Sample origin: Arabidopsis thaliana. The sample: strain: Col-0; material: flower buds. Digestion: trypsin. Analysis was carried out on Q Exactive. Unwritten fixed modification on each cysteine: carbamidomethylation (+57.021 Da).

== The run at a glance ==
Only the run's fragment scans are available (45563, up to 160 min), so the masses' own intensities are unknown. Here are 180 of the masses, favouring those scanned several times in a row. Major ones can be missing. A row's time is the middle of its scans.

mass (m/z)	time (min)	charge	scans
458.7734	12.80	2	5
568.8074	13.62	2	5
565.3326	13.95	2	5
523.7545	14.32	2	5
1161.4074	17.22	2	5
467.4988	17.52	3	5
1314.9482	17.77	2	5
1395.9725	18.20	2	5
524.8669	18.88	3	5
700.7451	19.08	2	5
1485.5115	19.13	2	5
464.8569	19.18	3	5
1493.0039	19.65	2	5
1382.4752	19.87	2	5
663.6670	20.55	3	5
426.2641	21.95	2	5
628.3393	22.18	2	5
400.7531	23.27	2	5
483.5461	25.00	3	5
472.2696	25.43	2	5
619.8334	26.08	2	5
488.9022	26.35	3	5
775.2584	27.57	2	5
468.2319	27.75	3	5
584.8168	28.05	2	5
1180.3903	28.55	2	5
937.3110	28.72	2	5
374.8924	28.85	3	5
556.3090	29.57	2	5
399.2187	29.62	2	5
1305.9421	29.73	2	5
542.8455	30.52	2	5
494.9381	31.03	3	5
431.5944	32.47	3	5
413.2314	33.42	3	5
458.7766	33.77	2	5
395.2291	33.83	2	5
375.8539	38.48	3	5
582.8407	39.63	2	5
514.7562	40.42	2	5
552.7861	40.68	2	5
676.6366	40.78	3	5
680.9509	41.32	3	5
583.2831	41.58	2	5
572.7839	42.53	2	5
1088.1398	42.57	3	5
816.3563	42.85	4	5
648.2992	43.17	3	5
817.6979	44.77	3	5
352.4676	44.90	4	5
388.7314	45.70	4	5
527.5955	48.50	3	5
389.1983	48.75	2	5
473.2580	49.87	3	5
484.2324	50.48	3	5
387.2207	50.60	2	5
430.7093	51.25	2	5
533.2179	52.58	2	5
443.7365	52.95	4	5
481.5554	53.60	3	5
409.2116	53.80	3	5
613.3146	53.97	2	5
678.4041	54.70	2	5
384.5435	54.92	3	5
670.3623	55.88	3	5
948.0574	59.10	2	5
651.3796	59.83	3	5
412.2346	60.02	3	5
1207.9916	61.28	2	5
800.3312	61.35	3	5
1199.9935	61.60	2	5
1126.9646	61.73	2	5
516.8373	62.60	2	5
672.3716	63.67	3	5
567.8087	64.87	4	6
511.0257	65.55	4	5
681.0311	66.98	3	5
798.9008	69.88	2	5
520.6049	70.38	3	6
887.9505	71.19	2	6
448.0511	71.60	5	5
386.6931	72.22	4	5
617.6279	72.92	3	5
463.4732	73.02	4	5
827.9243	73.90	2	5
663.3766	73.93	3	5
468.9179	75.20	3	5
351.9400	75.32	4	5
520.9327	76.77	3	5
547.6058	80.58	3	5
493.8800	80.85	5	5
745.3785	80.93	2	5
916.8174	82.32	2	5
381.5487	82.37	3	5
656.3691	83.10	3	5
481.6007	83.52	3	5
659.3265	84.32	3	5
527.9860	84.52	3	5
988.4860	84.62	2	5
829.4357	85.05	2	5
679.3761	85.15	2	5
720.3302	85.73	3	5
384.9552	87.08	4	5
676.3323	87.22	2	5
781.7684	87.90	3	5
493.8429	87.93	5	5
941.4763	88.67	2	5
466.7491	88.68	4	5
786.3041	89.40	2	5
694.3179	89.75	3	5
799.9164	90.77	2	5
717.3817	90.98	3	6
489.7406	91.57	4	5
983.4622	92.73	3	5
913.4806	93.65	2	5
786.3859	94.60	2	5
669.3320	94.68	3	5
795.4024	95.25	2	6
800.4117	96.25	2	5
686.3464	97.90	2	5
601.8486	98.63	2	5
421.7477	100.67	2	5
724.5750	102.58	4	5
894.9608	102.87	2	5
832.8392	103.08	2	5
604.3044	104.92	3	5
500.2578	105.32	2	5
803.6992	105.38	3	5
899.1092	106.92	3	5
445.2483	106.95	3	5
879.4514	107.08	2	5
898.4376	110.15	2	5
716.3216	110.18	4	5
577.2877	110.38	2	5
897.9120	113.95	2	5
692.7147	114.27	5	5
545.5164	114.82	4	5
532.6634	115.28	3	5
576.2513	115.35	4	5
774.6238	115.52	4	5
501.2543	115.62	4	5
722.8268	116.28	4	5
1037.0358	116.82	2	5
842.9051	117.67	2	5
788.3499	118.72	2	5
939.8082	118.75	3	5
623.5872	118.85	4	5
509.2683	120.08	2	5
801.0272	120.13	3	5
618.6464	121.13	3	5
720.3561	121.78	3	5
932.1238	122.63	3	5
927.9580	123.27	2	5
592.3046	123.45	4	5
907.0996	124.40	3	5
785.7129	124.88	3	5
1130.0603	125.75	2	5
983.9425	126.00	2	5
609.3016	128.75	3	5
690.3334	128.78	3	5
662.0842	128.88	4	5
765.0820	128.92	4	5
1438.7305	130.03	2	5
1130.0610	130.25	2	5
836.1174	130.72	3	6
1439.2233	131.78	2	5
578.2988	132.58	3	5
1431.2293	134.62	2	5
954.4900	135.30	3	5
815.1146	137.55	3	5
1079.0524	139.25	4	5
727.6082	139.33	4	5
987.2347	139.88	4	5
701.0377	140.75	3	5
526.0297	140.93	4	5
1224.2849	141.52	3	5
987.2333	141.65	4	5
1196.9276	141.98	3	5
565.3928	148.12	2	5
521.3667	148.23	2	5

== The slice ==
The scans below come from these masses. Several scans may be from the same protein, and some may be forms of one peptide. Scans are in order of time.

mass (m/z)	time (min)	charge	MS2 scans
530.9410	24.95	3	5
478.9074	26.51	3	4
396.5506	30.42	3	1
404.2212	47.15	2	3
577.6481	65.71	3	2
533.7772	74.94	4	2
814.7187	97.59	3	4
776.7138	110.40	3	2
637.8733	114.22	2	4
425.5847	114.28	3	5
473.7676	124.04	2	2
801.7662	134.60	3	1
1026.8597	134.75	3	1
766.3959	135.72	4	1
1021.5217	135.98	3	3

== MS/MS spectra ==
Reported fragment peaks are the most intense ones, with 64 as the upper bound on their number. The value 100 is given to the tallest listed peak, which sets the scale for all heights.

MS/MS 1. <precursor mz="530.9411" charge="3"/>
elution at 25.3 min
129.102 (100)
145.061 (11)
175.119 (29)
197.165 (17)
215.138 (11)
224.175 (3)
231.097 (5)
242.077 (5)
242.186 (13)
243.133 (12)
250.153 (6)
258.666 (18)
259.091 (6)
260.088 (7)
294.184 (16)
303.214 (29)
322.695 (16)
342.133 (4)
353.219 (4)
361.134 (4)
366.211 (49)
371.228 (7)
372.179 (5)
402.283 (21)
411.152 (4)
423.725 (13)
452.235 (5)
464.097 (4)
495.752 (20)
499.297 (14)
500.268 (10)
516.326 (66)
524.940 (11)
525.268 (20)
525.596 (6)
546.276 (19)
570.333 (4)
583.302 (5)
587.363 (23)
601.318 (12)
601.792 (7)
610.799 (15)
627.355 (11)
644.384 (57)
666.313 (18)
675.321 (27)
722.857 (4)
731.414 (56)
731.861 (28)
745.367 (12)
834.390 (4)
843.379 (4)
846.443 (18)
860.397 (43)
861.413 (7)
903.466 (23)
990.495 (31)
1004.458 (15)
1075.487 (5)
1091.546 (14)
Fragment annotation: 175.119 [y1 +R]; 303.214 [y2 +K]; 402.283 [y3 +V]; 516.326 [y4 +N]; 258.666 [y4^2+]; 587.363 [y5 +A]; 294.184 [y5^2+]; 644.384 [y6 +G]; 322.695 [y6^2+]; 731.414 [y7 +S]; 366.211 [y7^2+]; 846.443 [y8 +D]; 423.725 [y8^2+]; 903.466 [y9 +G]; 452.235 [y9^2+]; 990.495 [y10 +S]; 495.752 [y10^2+]; 1091.546 [y11 +T]; 546.276 [y11^2+]; 610.799 [y12^2+ +E]; 675.321 [y13^2+ +E]; 731.861 [y14^2+ +L]; 242.186 [b2 +KL]; 371.228 [b3 +E]; 500.268 [b4 +E]; 601.318 [b5 +T]; 745.367 [b7 +SG]; 860.397 [b8 +D]; 1004.458 [b10 +SG]; 1075.487 [b11 +A]; 499.297 [y4-17]; 250.153 [y4-17^2+]; 570.333 [y5-17]; 627.355 [y6-17]; 601.792 [y12-18^2+]; 666.313 [y13-18^2+]; 722.857 [y14-18^2+]; 224.175 [b2-18]; 353.219 [b3-18]; 843.379 [b8-17]; 524.940 [precursor-18^3+]; 525.268 [precursor-17^3+]; 145.061 [SG internal]; 215.138 [LE-28 internal]; 231.097 [ET internal]; 242.077 [SGD-18 internal]; 243.133 [LE internal]; 259.091 [EE internal]; 260.088 [SGD internal]; 361.134 [TSGD internal]; 372.179 [LEE internal]
First choice: KLEETSGDSGANVKR
Confidence: near certain
Source protein: V-type proton ATPase subunit G1 (VHA-G1, O82628)

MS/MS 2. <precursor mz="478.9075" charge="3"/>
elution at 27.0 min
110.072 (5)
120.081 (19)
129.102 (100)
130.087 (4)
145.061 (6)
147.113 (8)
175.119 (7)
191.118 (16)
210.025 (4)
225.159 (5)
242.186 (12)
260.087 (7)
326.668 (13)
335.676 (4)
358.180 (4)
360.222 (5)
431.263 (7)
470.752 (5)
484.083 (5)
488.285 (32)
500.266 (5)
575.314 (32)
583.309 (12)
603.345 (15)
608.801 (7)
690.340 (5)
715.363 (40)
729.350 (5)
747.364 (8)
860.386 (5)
Relative to scan 1, this peptide measures about 156.10 Da lighter. The peaks in common include that scan's b2, b4 and b8. Shifted by that mass: scan 1's y2 to 147.113 (y1 here), y4 to 360.222 (y3 here), y5 to 431.263 (y4 here), y6 to 488.285 (y5 here), y7 to 575.314 (y6 here).
Fragment annotation: 147.113 [y1 +K]; 360.222 [y3 +NV]; 431.263 [y4 +A]; 488.285 [y5 +G]; 575.314 [y6 +S]; 690.340 [y7 +D]; 747.364 [y8 +G]; 242.186 [b2 +KL]; 500.266 [b4 +EE]; 860.386 [b8]; 129.102 [y1-18]; 130.087 [y1-17]; 729.350 [y8-18]; 225.159 [b2-17]; 583.309 [b5-18]; 335.676 [b6-18^2+]; 260.087 [SGD internal]
First choice: KLEETSGDSGANVK
Confidence: near certain
Source protein: V-type proton ATPase subunit G1 (VHA-G1, O82628)

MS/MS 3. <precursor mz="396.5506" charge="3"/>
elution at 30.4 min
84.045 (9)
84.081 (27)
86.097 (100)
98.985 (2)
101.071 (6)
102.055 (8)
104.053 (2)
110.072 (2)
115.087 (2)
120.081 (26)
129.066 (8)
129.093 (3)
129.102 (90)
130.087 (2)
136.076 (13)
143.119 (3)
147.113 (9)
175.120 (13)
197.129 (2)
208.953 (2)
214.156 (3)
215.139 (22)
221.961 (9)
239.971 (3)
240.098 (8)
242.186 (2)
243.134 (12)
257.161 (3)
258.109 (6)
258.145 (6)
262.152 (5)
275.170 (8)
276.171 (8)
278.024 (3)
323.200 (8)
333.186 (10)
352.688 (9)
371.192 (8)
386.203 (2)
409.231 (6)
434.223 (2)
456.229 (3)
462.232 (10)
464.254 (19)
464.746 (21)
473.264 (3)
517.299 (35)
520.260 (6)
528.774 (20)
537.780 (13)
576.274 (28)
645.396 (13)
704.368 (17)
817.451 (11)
Fragment annotation: 175.120 [y1 +R]; 262.152 [y2 +S]; 333.186 [y3 +A]; 462.232 [y4 +E]; 576.274 [y5 +N]; 704.368 [y6 +K]; 352.688 [y6^2+]; 817.451 [y7 +L]; 409.231 [y7^2+]; 473.264 [y8^2+ +Q]; 537.780 [y9^2+ +E]; 243.134 [b2 +IE]; 371.192 [b3 +Q]; 464.254 [y8-18^2+]; 464.746 [y8-17^2+]; 528.774 [y9-18^2+]; 215.139 [a2]; 240.098 [EQ-18 internal]; 242.186 [LK internal]; 258.109 [EQ internal]; 84.045 [Imm-E-18]; 84.081 [Imm-K-17]; 86.097 [Imm-L/I]; 101.071 [Imm-Q]; 102.055 [Imm-E]
First choice: IEQLKNEASR
Confidence: near certain
Source protein: V-type proton ATPase subunit G1 (VHA-G1, O82628)

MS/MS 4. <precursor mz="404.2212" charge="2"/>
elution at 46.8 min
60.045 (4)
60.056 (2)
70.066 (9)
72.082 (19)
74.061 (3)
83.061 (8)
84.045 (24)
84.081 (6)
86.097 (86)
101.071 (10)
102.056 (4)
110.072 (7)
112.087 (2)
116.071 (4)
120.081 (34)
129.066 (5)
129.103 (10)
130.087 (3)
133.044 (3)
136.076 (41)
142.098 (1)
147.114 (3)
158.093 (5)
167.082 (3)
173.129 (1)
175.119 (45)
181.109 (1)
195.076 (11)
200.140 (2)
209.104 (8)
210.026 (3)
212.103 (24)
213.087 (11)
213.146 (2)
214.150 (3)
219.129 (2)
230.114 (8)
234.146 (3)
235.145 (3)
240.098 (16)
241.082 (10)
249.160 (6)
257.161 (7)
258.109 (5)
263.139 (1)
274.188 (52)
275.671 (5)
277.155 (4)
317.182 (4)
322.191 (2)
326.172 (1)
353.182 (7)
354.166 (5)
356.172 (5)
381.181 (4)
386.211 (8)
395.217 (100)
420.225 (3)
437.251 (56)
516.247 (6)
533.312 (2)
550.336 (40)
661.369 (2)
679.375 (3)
Fragment annotation: 175.119 [y1 +R]; 274.188 [y2 +V]; 437.251 [y3 +Y]; 550.336 [y4 +L]; 275.671 [y4^2+]; 258.109 [b3 +EAG]; 158.093 [y1-17]; 257.161 [y2-17]; 420.225 [y3-17]; 533.312 [y4-17]; 661.369 [y6-17]; 240.098 [b3-18]; 353.182 [b4-18]; 516.247 [b5-18]; 102.056 [a1]; 230.114 [a3]; 395.217 [precursor-18^2+]; 101.071 [AG-28 internal]; 129.066 [AG internal]; 235.145 [YV-28 internal]; 249.160 [LY-28 internal]; 263.139 [YV internal]; 277.155 [LY internal]; 72.082 [Imm-V]; 84.045 [Imm-E-18]; 86.097 [Imm-L/I]; 112.087 [Imm-R-17]; 136.076 [Imm-Y]
First choice: EAGLYVR
Confidence: very likely
Source protein: Uncharacterized protein (AN1_LOCUS17835, A0A654FNE7)

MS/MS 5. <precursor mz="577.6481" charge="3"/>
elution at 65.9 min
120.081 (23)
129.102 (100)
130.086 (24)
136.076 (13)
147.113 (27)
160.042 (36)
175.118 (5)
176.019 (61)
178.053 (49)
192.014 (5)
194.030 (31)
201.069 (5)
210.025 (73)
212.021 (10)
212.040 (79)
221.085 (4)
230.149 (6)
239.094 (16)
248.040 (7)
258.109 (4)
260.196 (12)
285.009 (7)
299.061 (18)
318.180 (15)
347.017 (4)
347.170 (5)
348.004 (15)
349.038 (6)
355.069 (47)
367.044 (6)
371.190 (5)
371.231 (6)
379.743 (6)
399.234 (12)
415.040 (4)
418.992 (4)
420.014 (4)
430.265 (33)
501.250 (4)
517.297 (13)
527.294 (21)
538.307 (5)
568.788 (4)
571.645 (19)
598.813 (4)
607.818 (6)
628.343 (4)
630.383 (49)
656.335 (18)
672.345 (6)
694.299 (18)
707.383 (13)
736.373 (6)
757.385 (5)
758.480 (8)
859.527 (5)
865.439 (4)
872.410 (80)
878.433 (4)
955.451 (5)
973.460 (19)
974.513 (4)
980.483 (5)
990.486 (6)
Fragment annotation: 147.113 [y1 +K]; 260.196 [y2 +L]; 517.297 [y4 +EQ]; 630.383 [y5 +I]; 758.480 [y6 +K]; 379.743 [y6^2+]; 859.527 [y7 +T]; 430.265 [y7^2+]; 538.307 [y9^2+ +TD]; 399.234 [b3 +RLE]; 527.294 [b4 +Q]; 656.335 [b5 +E]; 757.385 [b6 +T]; 872.410 [b7 +D]; 973.460 [b8 +T]; 607.818 [b10^2+ +KI]; 672.345 [b11^2+ +E]; 736.373 [b12^2+ +Q]; 129.102 [y1-18]; 130.086 [y1-17]; 371.231 [y3-17]; 955.451 [b8-18]; 598.813 [b10-18^2+]; 628.343 [a5]; 571.645 [precursor-18^3+]; 371.190 [LEQ internal]
First choice: RLEQETDTKIEQLK
Confidence: near certain
Source protein: V-type proton ATPase subunit G1 (VHA-G1, O82628)

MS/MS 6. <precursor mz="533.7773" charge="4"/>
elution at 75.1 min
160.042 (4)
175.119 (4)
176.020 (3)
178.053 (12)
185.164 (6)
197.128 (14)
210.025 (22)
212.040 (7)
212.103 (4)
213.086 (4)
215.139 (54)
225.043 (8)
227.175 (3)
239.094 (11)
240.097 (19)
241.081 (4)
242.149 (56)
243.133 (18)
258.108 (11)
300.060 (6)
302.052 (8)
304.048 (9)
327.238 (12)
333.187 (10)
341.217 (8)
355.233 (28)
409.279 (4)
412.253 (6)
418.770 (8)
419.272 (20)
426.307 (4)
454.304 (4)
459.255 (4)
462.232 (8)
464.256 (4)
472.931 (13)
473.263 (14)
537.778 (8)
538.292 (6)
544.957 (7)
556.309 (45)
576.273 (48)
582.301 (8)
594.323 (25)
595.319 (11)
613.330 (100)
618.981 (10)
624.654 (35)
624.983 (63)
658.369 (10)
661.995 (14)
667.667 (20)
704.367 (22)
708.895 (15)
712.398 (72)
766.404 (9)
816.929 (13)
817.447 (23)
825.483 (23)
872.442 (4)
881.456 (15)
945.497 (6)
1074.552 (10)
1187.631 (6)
Relative to scan 3, the neutral mass is about 944.45 Da heavier. Shared peaks include scan 3's y1, y3, y4, y5, y6, y7, y8^2+ and y9^2+. Moved by the same mass, divided by the ion's charge: scan 3's y7^2+ to 881.456 (y15^2+ here).
Fragment annotation: 175.119 [y1 +R]; 333.187 [y3 +AS]; 462.232 [y4 +E]; 576.273 [y5 +N]; 704.367 [y6 +K]; 817.447 [y7 +L]; 945.497 [y8 +Q]; 473.263 [y8^2+]; 1074.552 [y9 +E]; 537.778 [y9^2+]; 1187.631 [y10 +I]; 594.323 [y10^2+]; 658.369 [y11^2+ +K]; 708.895 [y12^2+ +T]; 472.931 [y12^3+]; 766.404 [y13^2+ +D]; 816.929 [y14^2+ +T]; 544.957 [y14^3+]; 881.456 [y15^2+ +E]; 243.133 [b2 +LE]; 464.256 [y8-18^2+]; 872.442 [y15-18^2+]; 215.139 [a2]
First choice: LEQETDTKIEQLKNEASR
Confidence: near certain
Source protein: V-type proton ATPase subunit G1 (VHA-G1, O82628)

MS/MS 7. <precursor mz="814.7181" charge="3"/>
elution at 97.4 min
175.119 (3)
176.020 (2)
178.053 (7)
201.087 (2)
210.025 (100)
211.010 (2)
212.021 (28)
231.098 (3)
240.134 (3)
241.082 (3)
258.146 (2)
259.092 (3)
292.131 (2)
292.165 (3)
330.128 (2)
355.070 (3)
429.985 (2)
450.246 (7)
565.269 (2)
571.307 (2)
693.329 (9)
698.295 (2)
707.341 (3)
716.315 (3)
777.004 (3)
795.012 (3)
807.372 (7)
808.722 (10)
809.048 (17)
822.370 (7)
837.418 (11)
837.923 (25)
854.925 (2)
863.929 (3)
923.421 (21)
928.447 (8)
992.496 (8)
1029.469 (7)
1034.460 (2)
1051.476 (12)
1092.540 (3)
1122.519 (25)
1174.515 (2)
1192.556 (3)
Fragment annotation: 175.119 [y1 +R]; 450.246 [y3 +FQ]; 565.269 [y4 +D]; 693.329 [y5 +Q]; 822.370 [y6 +E]; 923.421 [y7 +T]; 1051.476 [y8 +Q]; 1122.519 [y9 +A]; 707.341 [y11^2+ +YK]; 807.372 [y13^2+ +AE]; 863.929 [y14^2+ +I]; 928.447 [y15^2+ +E]; 992.496 [y16^2+ +K]; 1092.540 [y18^2+ +AE]; 259.092 [b2 +EE]; 330.128 [b3 +A]; 716.315 [b6 +EKE]; 1029.469 [b9 +IAE]; 1192.556 [b10 +Y]; 1034.460 [y8-17]; 854.925 [y14-18^2+]; 241.082 [b2-18]; 698.295 [b6-18]; 1174.515 [b10-18]; 231.098 [a2]; 808.722 [precursor-18^3+]; 809.048 [precursor-17^3+]; 201.087 [EA internal]; 240.134 [EK-18 internal]; 258.146 [EK internal]; 292.165 [YK internal]
First choice: EEAEKEIAEYKAQTEQDFQR
Confidence: near certain
Source protein: V-type proton ATPase subunit G1 (VHA-G1, O82628)

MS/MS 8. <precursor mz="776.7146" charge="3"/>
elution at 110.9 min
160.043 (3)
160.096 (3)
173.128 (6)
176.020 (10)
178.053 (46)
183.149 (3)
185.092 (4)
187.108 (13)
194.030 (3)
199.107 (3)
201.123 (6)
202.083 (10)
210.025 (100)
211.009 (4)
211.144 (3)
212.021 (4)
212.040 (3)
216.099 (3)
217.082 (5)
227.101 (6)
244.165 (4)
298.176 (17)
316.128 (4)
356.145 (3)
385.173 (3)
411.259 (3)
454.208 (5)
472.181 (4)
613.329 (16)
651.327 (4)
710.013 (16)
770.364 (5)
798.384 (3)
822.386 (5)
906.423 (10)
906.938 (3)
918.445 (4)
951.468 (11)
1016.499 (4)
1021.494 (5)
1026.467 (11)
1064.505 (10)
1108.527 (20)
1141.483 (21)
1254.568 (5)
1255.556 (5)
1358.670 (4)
Fragment annotation: 1021.494 [y9]; 1108.527 [y10 +S]; 1358.670 [y12 +HI]; 951.468 [y17^2+]; 1064.505 [y19^2+ +PE]; 710.013 [y19^3+]; 201.123 [b2 +VT]; 298.176 [b3 +P]; 173.128 [a2]
First choice: VTPEEDSLVHISQASLDCTVK
Confidence: likely
Source protein: Histone deacetylase HDT2 (HDT2, Q56WH4), if the peptide is right

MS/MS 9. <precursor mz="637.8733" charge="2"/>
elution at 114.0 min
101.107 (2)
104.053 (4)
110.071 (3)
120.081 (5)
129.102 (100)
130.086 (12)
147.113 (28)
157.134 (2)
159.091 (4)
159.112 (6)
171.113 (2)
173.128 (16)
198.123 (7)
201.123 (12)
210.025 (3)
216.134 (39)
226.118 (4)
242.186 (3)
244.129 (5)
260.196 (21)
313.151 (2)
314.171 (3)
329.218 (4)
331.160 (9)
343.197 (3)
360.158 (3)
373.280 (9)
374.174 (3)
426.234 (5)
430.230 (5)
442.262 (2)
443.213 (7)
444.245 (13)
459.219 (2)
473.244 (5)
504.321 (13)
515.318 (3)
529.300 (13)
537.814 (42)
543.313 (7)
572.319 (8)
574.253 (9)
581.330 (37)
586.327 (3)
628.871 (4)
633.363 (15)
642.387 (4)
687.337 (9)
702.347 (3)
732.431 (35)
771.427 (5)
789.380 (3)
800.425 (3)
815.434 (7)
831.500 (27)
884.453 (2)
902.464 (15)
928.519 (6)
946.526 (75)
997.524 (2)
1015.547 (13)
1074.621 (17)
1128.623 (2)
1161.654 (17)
Fragment annotation: 147.113 [y1 +K]; 260.196 [y2 +L]; 373.280 [y3 +L]; 504.321 [y4 +M]; 633.363 [y5 +E]; 732.431 [y6 +V]; 831.500 [y7 +V]; 946.526 [y8 +D]; 1074.621 [y9 +K]; 537.814 [y9^2+]; 1161.654 [y10 +S]; 581.330 [y10^2+]; 201.123 [b2 +IS]; 329.218 [b3 +K]; 444.245 [b4 +D]; 543.313 [b5 +V]; 642.387 [b6 +V]; 771.427 [b7 +E]; 902.464 [b8 +M]; 1015.547 [b9 +L]; 1128.623 [b10 +L]; 129.102 [y1-18]; 130.086 [y1-17]; 242.186 [y2-18]; 928.519 [y8-18]; 529.300 [y9-17^2+]; 572.319 [y10-18^2+]; 426.234 [b4-18]; 884.453 [b8-18]; 173.128 [a2]; 515.318 [a5]; 628.871 [precursor-18^2+]; 198.123 [SK-18 internal]; 216.134 [SK internal]; 244.129 [KD internal]; 313.151 [SKD-18 internal]; 314.171 [DVV internal]; 331.160 [SKD internal]; 343.197 [KDV internal]; 360.158 [VEM internal]; 374.174 [EML internal]; 430.230 [SKDV internal]; 442.262 [KDVV internal]; 443.213 [DVVE internal]; 473.244 [VEML internal]; 101.107 [Imm-K]; 104.053 [Imm-M]
First choice: ISKDVVEMLLK
Confidence: near certain
Source protein: V-type proton ATPase subunit G1 (VHA-G1, O82628)

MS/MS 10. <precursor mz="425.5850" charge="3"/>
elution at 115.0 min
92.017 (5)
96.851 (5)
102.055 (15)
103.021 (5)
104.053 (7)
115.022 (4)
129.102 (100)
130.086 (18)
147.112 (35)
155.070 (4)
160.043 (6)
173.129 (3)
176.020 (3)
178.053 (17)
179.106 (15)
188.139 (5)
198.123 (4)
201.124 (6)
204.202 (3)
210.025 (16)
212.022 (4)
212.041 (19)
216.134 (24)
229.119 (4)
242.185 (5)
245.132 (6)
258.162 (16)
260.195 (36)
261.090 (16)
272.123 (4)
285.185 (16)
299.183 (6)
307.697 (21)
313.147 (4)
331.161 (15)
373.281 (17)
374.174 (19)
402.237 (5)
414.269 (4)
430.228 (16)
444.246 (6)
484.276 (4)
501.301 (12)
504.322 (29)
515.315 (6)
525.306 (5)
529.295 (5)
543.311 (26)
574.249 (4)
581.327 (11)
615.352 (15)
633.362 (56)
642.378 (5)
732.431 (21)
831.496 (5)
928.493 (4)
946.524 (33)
The same neutral mass as scan 9, in a different charge state. Recurring here: scan 9's y2, y3, y4, y5, y6, y7, y8 and y10^2+.
Fragment annotation: 147.112 [y1 +K]; 260.195 [y2 +L]; 373.281 [y3 +L]; 504.322 [y4 +M]; 633.362 [y5 +E]; 732.431 [y6 +V]; 831.496 [y7 +V]; 946.524 [y8 +D]; 581.327 [y10^2+ +SK]; 201.124 [b2 +IS]; 444.246 [b4 +KD]; 543.311 [b5 +V]; 642.378 [b6 +V]; 129.102 [y1-18]; 130.086 [y1-17]; 242.185 [y2-18]; 615.352 [y5-18]; 529.295 [y9-17^2+]; 525.306 [b5-18]; 173.129 [a2]; 515.315 [a5]; 188.139 [SK-28 internal]; 198.123 [SK-18 internal]; 216.134 [SK internal]; 229.119 [VE internal]; 245.132 [ML internal]; 261.090 [EM internal]; 313.147 [SKD-18 internal]; 331.161 [SKD internal]; 374.174 [EML internal]; 430.228 [SKDV internal]; 102.055 [Imm-E]; 104.053 [Imm-M]
First choice: ISKDVVEMLLK
Confidence: near certain
Source protein: V-type proton ATPase subunit G1 (VHA-G1, O82628)

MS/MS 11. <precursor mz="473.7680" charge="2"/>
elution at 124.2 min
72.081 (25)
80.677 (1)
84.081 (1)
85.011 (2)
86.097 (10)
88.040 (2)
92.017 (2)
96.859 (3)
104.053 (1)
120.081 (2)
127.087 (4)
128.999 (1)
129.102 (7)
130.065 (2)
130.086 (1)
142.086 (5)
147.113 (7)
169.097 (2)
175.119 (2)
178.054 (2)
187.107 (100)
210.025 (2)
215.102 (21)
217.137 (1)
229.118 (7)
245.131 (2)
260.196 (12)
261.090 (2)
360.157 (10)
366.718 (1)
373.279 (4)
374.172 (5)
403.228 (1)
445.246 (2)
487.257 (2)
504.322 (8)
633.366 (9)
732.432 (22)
Relative to scan 9, this peptide measures about 328.21 Da lighter. Recurring here: that scan's y1, y2, y3, y4, y5 and y6. Shifted by that mass: that scan's b5 to 215.102 (b2 here).
Fragment annotation: 147.113 [y1 +K]; 260.196 [y2 +L]; 373.279 [y3 +L]; 504.322 [y4 +M]; 633.366 [y5 +E]; 732.432 [y6 +V]; 366.718 [y6^2+]; 215.102 [b2 +DV]; 129.102 [y1-18]; 130.086 [y1-17]; 88.040 [a1]; 187.107 [a2]; 217.137 [ML-28 internal]; 229.118 [VE internal]; 245.131 [ML internal]; 261.090 [EM internal]; 360.157 [VEM internal]; 374.172 [EML internal]; 487.257 [EMLL internal]; 72.081 [Imm-V]; 84.081 [Imm-K-17]; 86.097 [Imm-L/I]; 104.053 [Imm-M]
First choice: DVVEMLLK
Confidence: near certain
Source protein: V-type proton ATPase subunit G1 (VHA-G1, O82628)

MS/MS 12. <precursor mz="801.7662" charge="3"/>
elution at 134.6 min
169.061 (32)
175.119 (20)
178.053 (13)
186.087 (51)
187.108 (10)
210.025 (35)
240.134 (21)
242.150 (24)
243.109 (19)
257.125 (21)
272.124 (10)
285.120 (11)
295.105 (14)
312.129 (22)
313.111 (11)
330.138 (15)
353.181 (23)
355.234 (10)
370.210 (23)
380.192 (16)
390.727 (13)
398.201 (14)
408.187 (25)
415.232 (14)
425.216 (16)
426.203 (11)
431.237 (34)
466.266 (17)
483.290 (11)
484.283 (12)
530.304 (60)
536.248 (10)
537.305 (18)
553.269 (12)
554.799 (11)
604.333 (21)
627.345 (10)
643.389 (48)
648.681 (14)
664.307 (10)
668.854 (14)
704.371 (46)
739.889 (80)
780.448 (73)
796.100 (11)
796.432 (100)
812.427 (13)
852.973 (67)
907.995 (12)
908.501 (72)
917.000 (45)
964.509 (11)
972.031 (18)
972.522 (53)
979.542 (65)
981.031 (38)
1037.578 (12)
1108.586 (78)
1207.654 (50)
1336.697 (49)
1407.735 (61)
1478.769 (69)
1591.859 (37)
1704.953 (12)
Fragment annotation: 175.119 [y1 +R]; 431.237 [y4 +NAA]; 530.304 [y5 +V]; 643.389 [y6 +I]; 780.448 [y7 +H]; 390.727 [y7^2+]; 908.501 [y8 +Q]; 979.542 [y9 +A]; 1108.586 [y10 +E]; 554.799 [y10^2+]; 1207.654 [y11 +V]; 604.333 [y11^2+]; 1336.697 [y12 +E]; 668.854 [y12^2+]; 1407.735 [y13 +A]; 704.371 [y13^2+]; 1478.769 [y14 +A]; 739.889 [y14^2+]; 1591.859 [y15 +L]; 796.432 [y15^2+]; 1704.953 [y16 +L]; 852.973 [y16^2+]; 917.000 [y17^2+ +Q]; 981.031 [y18^2+ +Q]; 1037.578 [y19^2+ +I]; 186.087 [b2 +GQ]; 243.109 [b3 +G]; 330.138 [b4 +S]; 812.427 [b8]; 907.995 [y17-18^2+]; 972.031 [y18-18^2+]; 972.522 [y18-17^2+]; 169.061 [b2-17]; 312.129 [b4-18]; 313.111 [b4-17]; 425.216 [b5-18]; 426.203 [b5-17]; 553.269 [b6-18]; 242.150 [IQ internal]; 257.125 [QQ internal]; 272.124 [AAE internal]; 355.234 [QLL internal]; 370.210 [IQQ internal]; 483.290 [IQQL internal]
First choice: GQGSIQQLLAAEVEAQHIVNAAR
Confidence: near certain
Source protein: V-type proton ATPase subunit G1 (VHA-G1, O82628)

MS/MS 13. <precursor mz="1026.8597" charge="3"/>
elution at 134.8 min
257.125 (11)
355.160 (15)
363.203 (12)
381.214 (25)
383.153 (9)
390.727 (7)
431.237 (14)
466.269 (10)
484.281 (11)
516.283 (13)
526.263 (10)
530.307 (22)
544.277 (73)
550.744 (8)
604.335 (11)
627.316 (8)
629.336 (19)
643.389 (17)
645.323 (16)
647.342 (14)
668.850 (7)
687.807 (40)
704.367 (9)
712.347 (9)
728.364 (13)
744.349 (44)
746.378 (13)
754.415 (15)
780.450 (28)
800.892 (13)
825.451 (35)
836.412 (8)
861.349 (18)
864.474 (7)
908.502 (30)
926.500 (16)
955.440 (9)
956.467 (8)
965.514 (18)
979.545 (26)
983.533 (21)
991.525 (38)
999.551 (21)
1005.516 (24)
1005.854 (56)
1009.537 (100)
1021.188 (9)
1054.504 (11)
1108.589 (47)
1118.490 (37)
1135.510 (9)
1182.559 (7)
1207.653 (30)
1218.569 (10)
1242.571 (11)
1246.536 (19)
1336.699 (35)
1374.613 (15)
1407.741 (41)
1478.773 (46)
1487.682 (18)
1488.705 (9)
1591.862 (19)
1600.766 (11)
Relative to scan 12, this peptide measures about 675.28 Da heavier. Recurring here: that scan's y11, y11^2+, y12, y12^2+, y13, y13^2+, y14 and y15. Shifted by that mass: that scan's b2 to 861.349 (b7 here), b8 to 1487.682 (b13 here).
Fragment annotation: 431.237 [y4]; 530.307 [y5 +V]; 643.389 [y6 +I]; 780.450 [y7 +H]; 390.727 [y7^2+]; 908.502 [y8 +Q]; 979.545 [y9 +A]; 1108.589 [y10 +E]; 1207.653 [y11 +V]; 604.335 [y11^2+]; 1336.699 [y12 +E]; 668.850 [y12^2+]; 1407.741 [y13 +A]; 704.367 [y13^2+]; 1478.773 [y14 +A]; 1591.862 [y15 +L]; 861.349 [b7]; 1118.490 [b10 +GSI]; 1246.536 [b11 +Q]; 1374.613 [b12 +Q]; 687.807 [b12^2+]; 1487.682 [b13 +L]; 744.349 [b13^2+]; 1600.766 [b14 +L]; 800.892 [b14^2+]; 836.412 [b15^2+ +A]; 1218.569 [b22^2+]; 550.744 [b10-18^2+]; 1005.516 [precursor-64^3+]; 1021.188 [precursor-17^3+]; 257.125 [QQ internal]; 1005.854 [precursor-64^3+ 13C]
First choice: (+42.01)-M(+15.99)ESNRGQGSIQQLLAAEVEAQHIVNAAR
Confidence: very likely
Source protein: V-type proton ATPase subunit G1 (VHA-G1, O82628)

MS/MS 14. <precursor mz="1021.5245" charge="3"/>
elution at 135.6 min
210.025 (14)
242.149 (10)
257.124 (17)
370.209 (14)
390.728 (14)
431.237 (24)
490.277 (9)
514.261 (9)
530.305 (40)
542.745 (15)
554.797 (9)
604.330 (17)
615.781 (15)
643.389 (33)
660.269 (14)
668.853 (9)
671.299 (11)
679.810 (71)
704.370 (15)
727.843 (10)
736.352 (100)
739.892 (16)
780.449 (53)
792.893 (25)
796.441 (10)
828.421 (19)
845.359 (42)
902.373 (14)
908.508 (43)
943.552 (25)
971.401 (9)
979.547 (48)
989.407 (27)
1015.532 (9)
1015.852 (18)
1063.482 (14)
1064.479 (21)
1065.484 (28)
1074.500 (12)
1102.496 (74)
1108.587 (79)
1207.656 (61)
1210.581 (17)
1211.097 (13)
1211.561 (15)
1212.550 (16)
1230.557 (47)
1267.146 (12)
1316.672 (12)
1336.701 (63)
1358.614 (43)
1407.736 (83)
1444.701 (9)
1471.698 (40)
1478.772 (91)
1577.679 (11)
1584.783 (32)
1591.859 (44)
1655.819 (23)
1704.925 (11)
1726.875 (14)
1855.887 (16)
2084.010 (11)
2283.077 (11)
Against scan 13, the neutral mass is about 16.01 Da lighter. Recurring here: scan 13's y11, y11^2+, y12, y12^2+, y13, y13^2+, y14 and y15. Moved by the same mass, divided by the ion's charge: scan 13's b7 to 845.359, b10 to 1102.496, b11 to 1230.557, b12 to 1358.614, b12^2+ to 679.810.
Fragment annotation: 431.237 [y4]; 530.305 [y5 +V]; 643.389 [y6 +I]; 780.449 [y7 +H]; 390.728 [y7^2+]; 908.508 [y8 +Q]; 979.547 [y9 +A]; 490.277 [y9^2+]; 1108.587 [y10 +E]; 554.797 [y10^2+]; 1207.656 [y11 +V]; 604.330 [y11^2+]; 1336.701 [y12 +E]; 668.853 [y12^2+]; 1407.736 [y13 +A]; 704.370 [y13^2+]; 1478.772 [y14 +A]; 739.892 [y14^2+]; 1591.859 [y15 +L]; 845.359 [b7]; 902.373 [b8 +G]; 989.407 [b9 +S]; 1102.496 [b10 +I]; 1230.557 [b11 +Q]; 615.781 [b11^2+]; 1358.614 [b12 +Q]; 679.810 [b12^2+]; 1471.698 [b13 +L]; 736.352 [b13^2+]; 1584.783 [b14 +L]; 792.893 [b14^2+]; 1655.819 [b15 +A]; 828.421 [b15^2+]; 1855.887 [b17 +AE]; 2084.010 [b19 +VE]; 1210.581 [b22^2+ +AQH]; 1316.672 [b24^2+ +IV]; 971.401 [b9-18]; 542.745 [b10-18^2+]; 1212.550 [b11-18]; 671.299 [b12-17^2+]; 727.843 [b13-17^2+]; 1074.500 [a10]; 1015.852 [precursor-17^3+]; 242.149 [IQ internal]; 257.124 [QQ internal]; 370.209 [IQQ internal]
First choice: (+42.01)-MESNRGQGSIQQLLAAEVEAQHIVNAAR
Confidence: near certain
Source protein: V-type proton ATPase subunit G1 (VHA-G1, O82628)

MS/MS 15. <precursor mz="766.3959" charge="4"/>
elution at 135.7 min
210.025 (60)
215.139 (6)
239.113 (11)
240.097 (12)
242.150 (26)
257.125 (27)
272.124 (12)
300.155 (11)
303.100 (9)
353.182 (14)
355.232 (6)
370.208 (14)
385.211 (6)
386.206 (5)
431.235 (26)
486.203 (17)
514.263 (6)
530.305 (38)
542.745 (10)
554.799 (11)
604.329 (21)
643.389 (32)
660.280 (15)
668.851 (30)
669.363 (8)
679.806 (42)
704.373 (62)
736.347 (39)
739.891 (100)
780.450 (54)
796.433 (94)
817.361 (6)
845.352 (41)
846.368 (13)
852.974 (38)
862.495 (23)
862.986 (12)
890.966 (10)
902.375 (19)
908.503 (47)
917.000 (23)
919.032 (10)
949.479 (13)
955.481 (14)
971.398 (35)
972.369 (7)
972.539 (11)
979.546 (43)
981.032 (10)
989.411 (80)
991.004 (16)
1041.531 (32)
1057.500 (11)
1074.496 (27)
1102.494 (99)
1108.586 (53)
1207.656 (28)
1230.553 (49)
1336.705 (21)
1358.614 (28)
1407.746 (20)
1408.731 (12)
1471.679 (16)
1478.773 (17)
Same neutral mass as scan 14, in a different charge state and at about the same time. Recurring here: that scan's y11, y11^2+, y12, y12^2+, y13, y13^2+, y14 and y14^2+.
Fragment annotation: 431.235 [y4]; 530.305 [y5 +V]; 643.389 [y6 +I]; 780.450 [y7 +H]; 908.503 [y8 +Q]; 979.546 [y9 +A]; 1108.586 [y10 +E]; 554.799 [y10^2+]; 1207.656 [y11 +V]; 604.329 [y11^2+]; 1336.705 [y12 +E]; 668.851 [y12^2+]; 1407.746 [y13 +A]; 704.373 [y13^2+]; 1478.773 [y14 +A]; 739.891 [y14^2+]; 796.433 [y15^2+ +L]; 852.974 [y16^2+ +L]; 917.000 [y17^2+ +Q]; 981.032 [y18^2+ +Q]; 303.100 [b2 +(+42.01)-ME]; 660.280 [b5 +SNR]; 845.352 [b7 +GQ]; 902.375 [b8 +G]; 989.411 [b9 +S]; 1102.494 [b10 +I]; 1230.553 [b11 +Q]; 1358.614 [b12 +Q]; 679.806 [b12^2+]; 1471.679 [b13 +L]; 736.347 [b13^2+]; 971.398 [b9-18]; 486.203 [b9-18^2+]; 542.745 [b10-18^2+]; 817.361 [a7]; 1074.496 [a10]; 242.150 [IQ internal]; 257.125 [QQ internal]; 272.124 [AAE internal]; 300.155 [AEV internal]; 355.232 [QLL internal]; 370.208 [IQQ internal]; 385.211 [LAAE internal]; 386.206 [QGSI internal]
First choice: (+42.01)-MESNRGQGSIQQLLAAEVEAQHIVNAAR
Confidence: very likely
Source protein: V-type proton ATPase subunit G1 (VHA-G1, O82628)

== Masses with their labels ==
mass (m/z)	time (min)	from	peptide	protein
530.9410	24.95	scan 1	KLEETSGDSGANVKR	VHA-G1
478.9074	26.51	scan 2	KLEETSGDSGANVK	VHA-G1
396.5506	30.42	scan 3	IEQLKNEASR	VHA-G1
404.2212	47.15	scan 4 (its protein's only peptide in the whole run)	EAGLYVR	Uncharacterized protein (A0A654FNE7) (rests on one peptide)
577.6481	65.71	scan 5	RLEQETDTKIEQLK	VHA-G1
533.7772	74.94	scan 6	LEQETDTKIEQLKNEASR	VHA-G1
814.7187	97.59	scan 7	EEAEKEIAEYKAQTEQDFQR	VHA-G1
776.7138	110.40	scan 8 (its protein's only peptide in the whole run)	VTPEEDSLVHISQASLDCTVK (uncertain)	HDT2, if the peptide is right (rests on one peptide)
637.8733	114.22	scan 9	ISKDVVEMLLK	VHA-G1
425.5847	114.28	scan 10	ISKDVVEMLLK	VHA-G1
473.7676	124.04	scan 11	DVVEMLLK	VHA-G1
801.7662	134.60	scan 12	GQGSIQQLLAAEVEAQHIVNAAR	VHA-G1
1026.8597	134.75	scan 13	(+42.01)-M(+15.99)ESNRGQGSIQQLLAAEVEAQHIVNAAR	VHA-G1
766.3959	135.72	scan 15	(+42.01)-MESNRGQGSIQQLLAAEVEAQHIVNAAR	VHA-G1
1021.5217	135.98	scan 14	(+42.01)-MESNRGQGSIQQLLAAEVEAQHIVNAAR	VHA-G1

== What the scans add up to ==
- Scans 1, 2, 3, 5, 6, 7, 9, 10, 11, 12, 13, 14 and 15: 10 peptides of V-type proton ATPase subunit G1 (VHA-G1, O82628). These scans cover residues 1-28 and 40-103 of its 110 residues.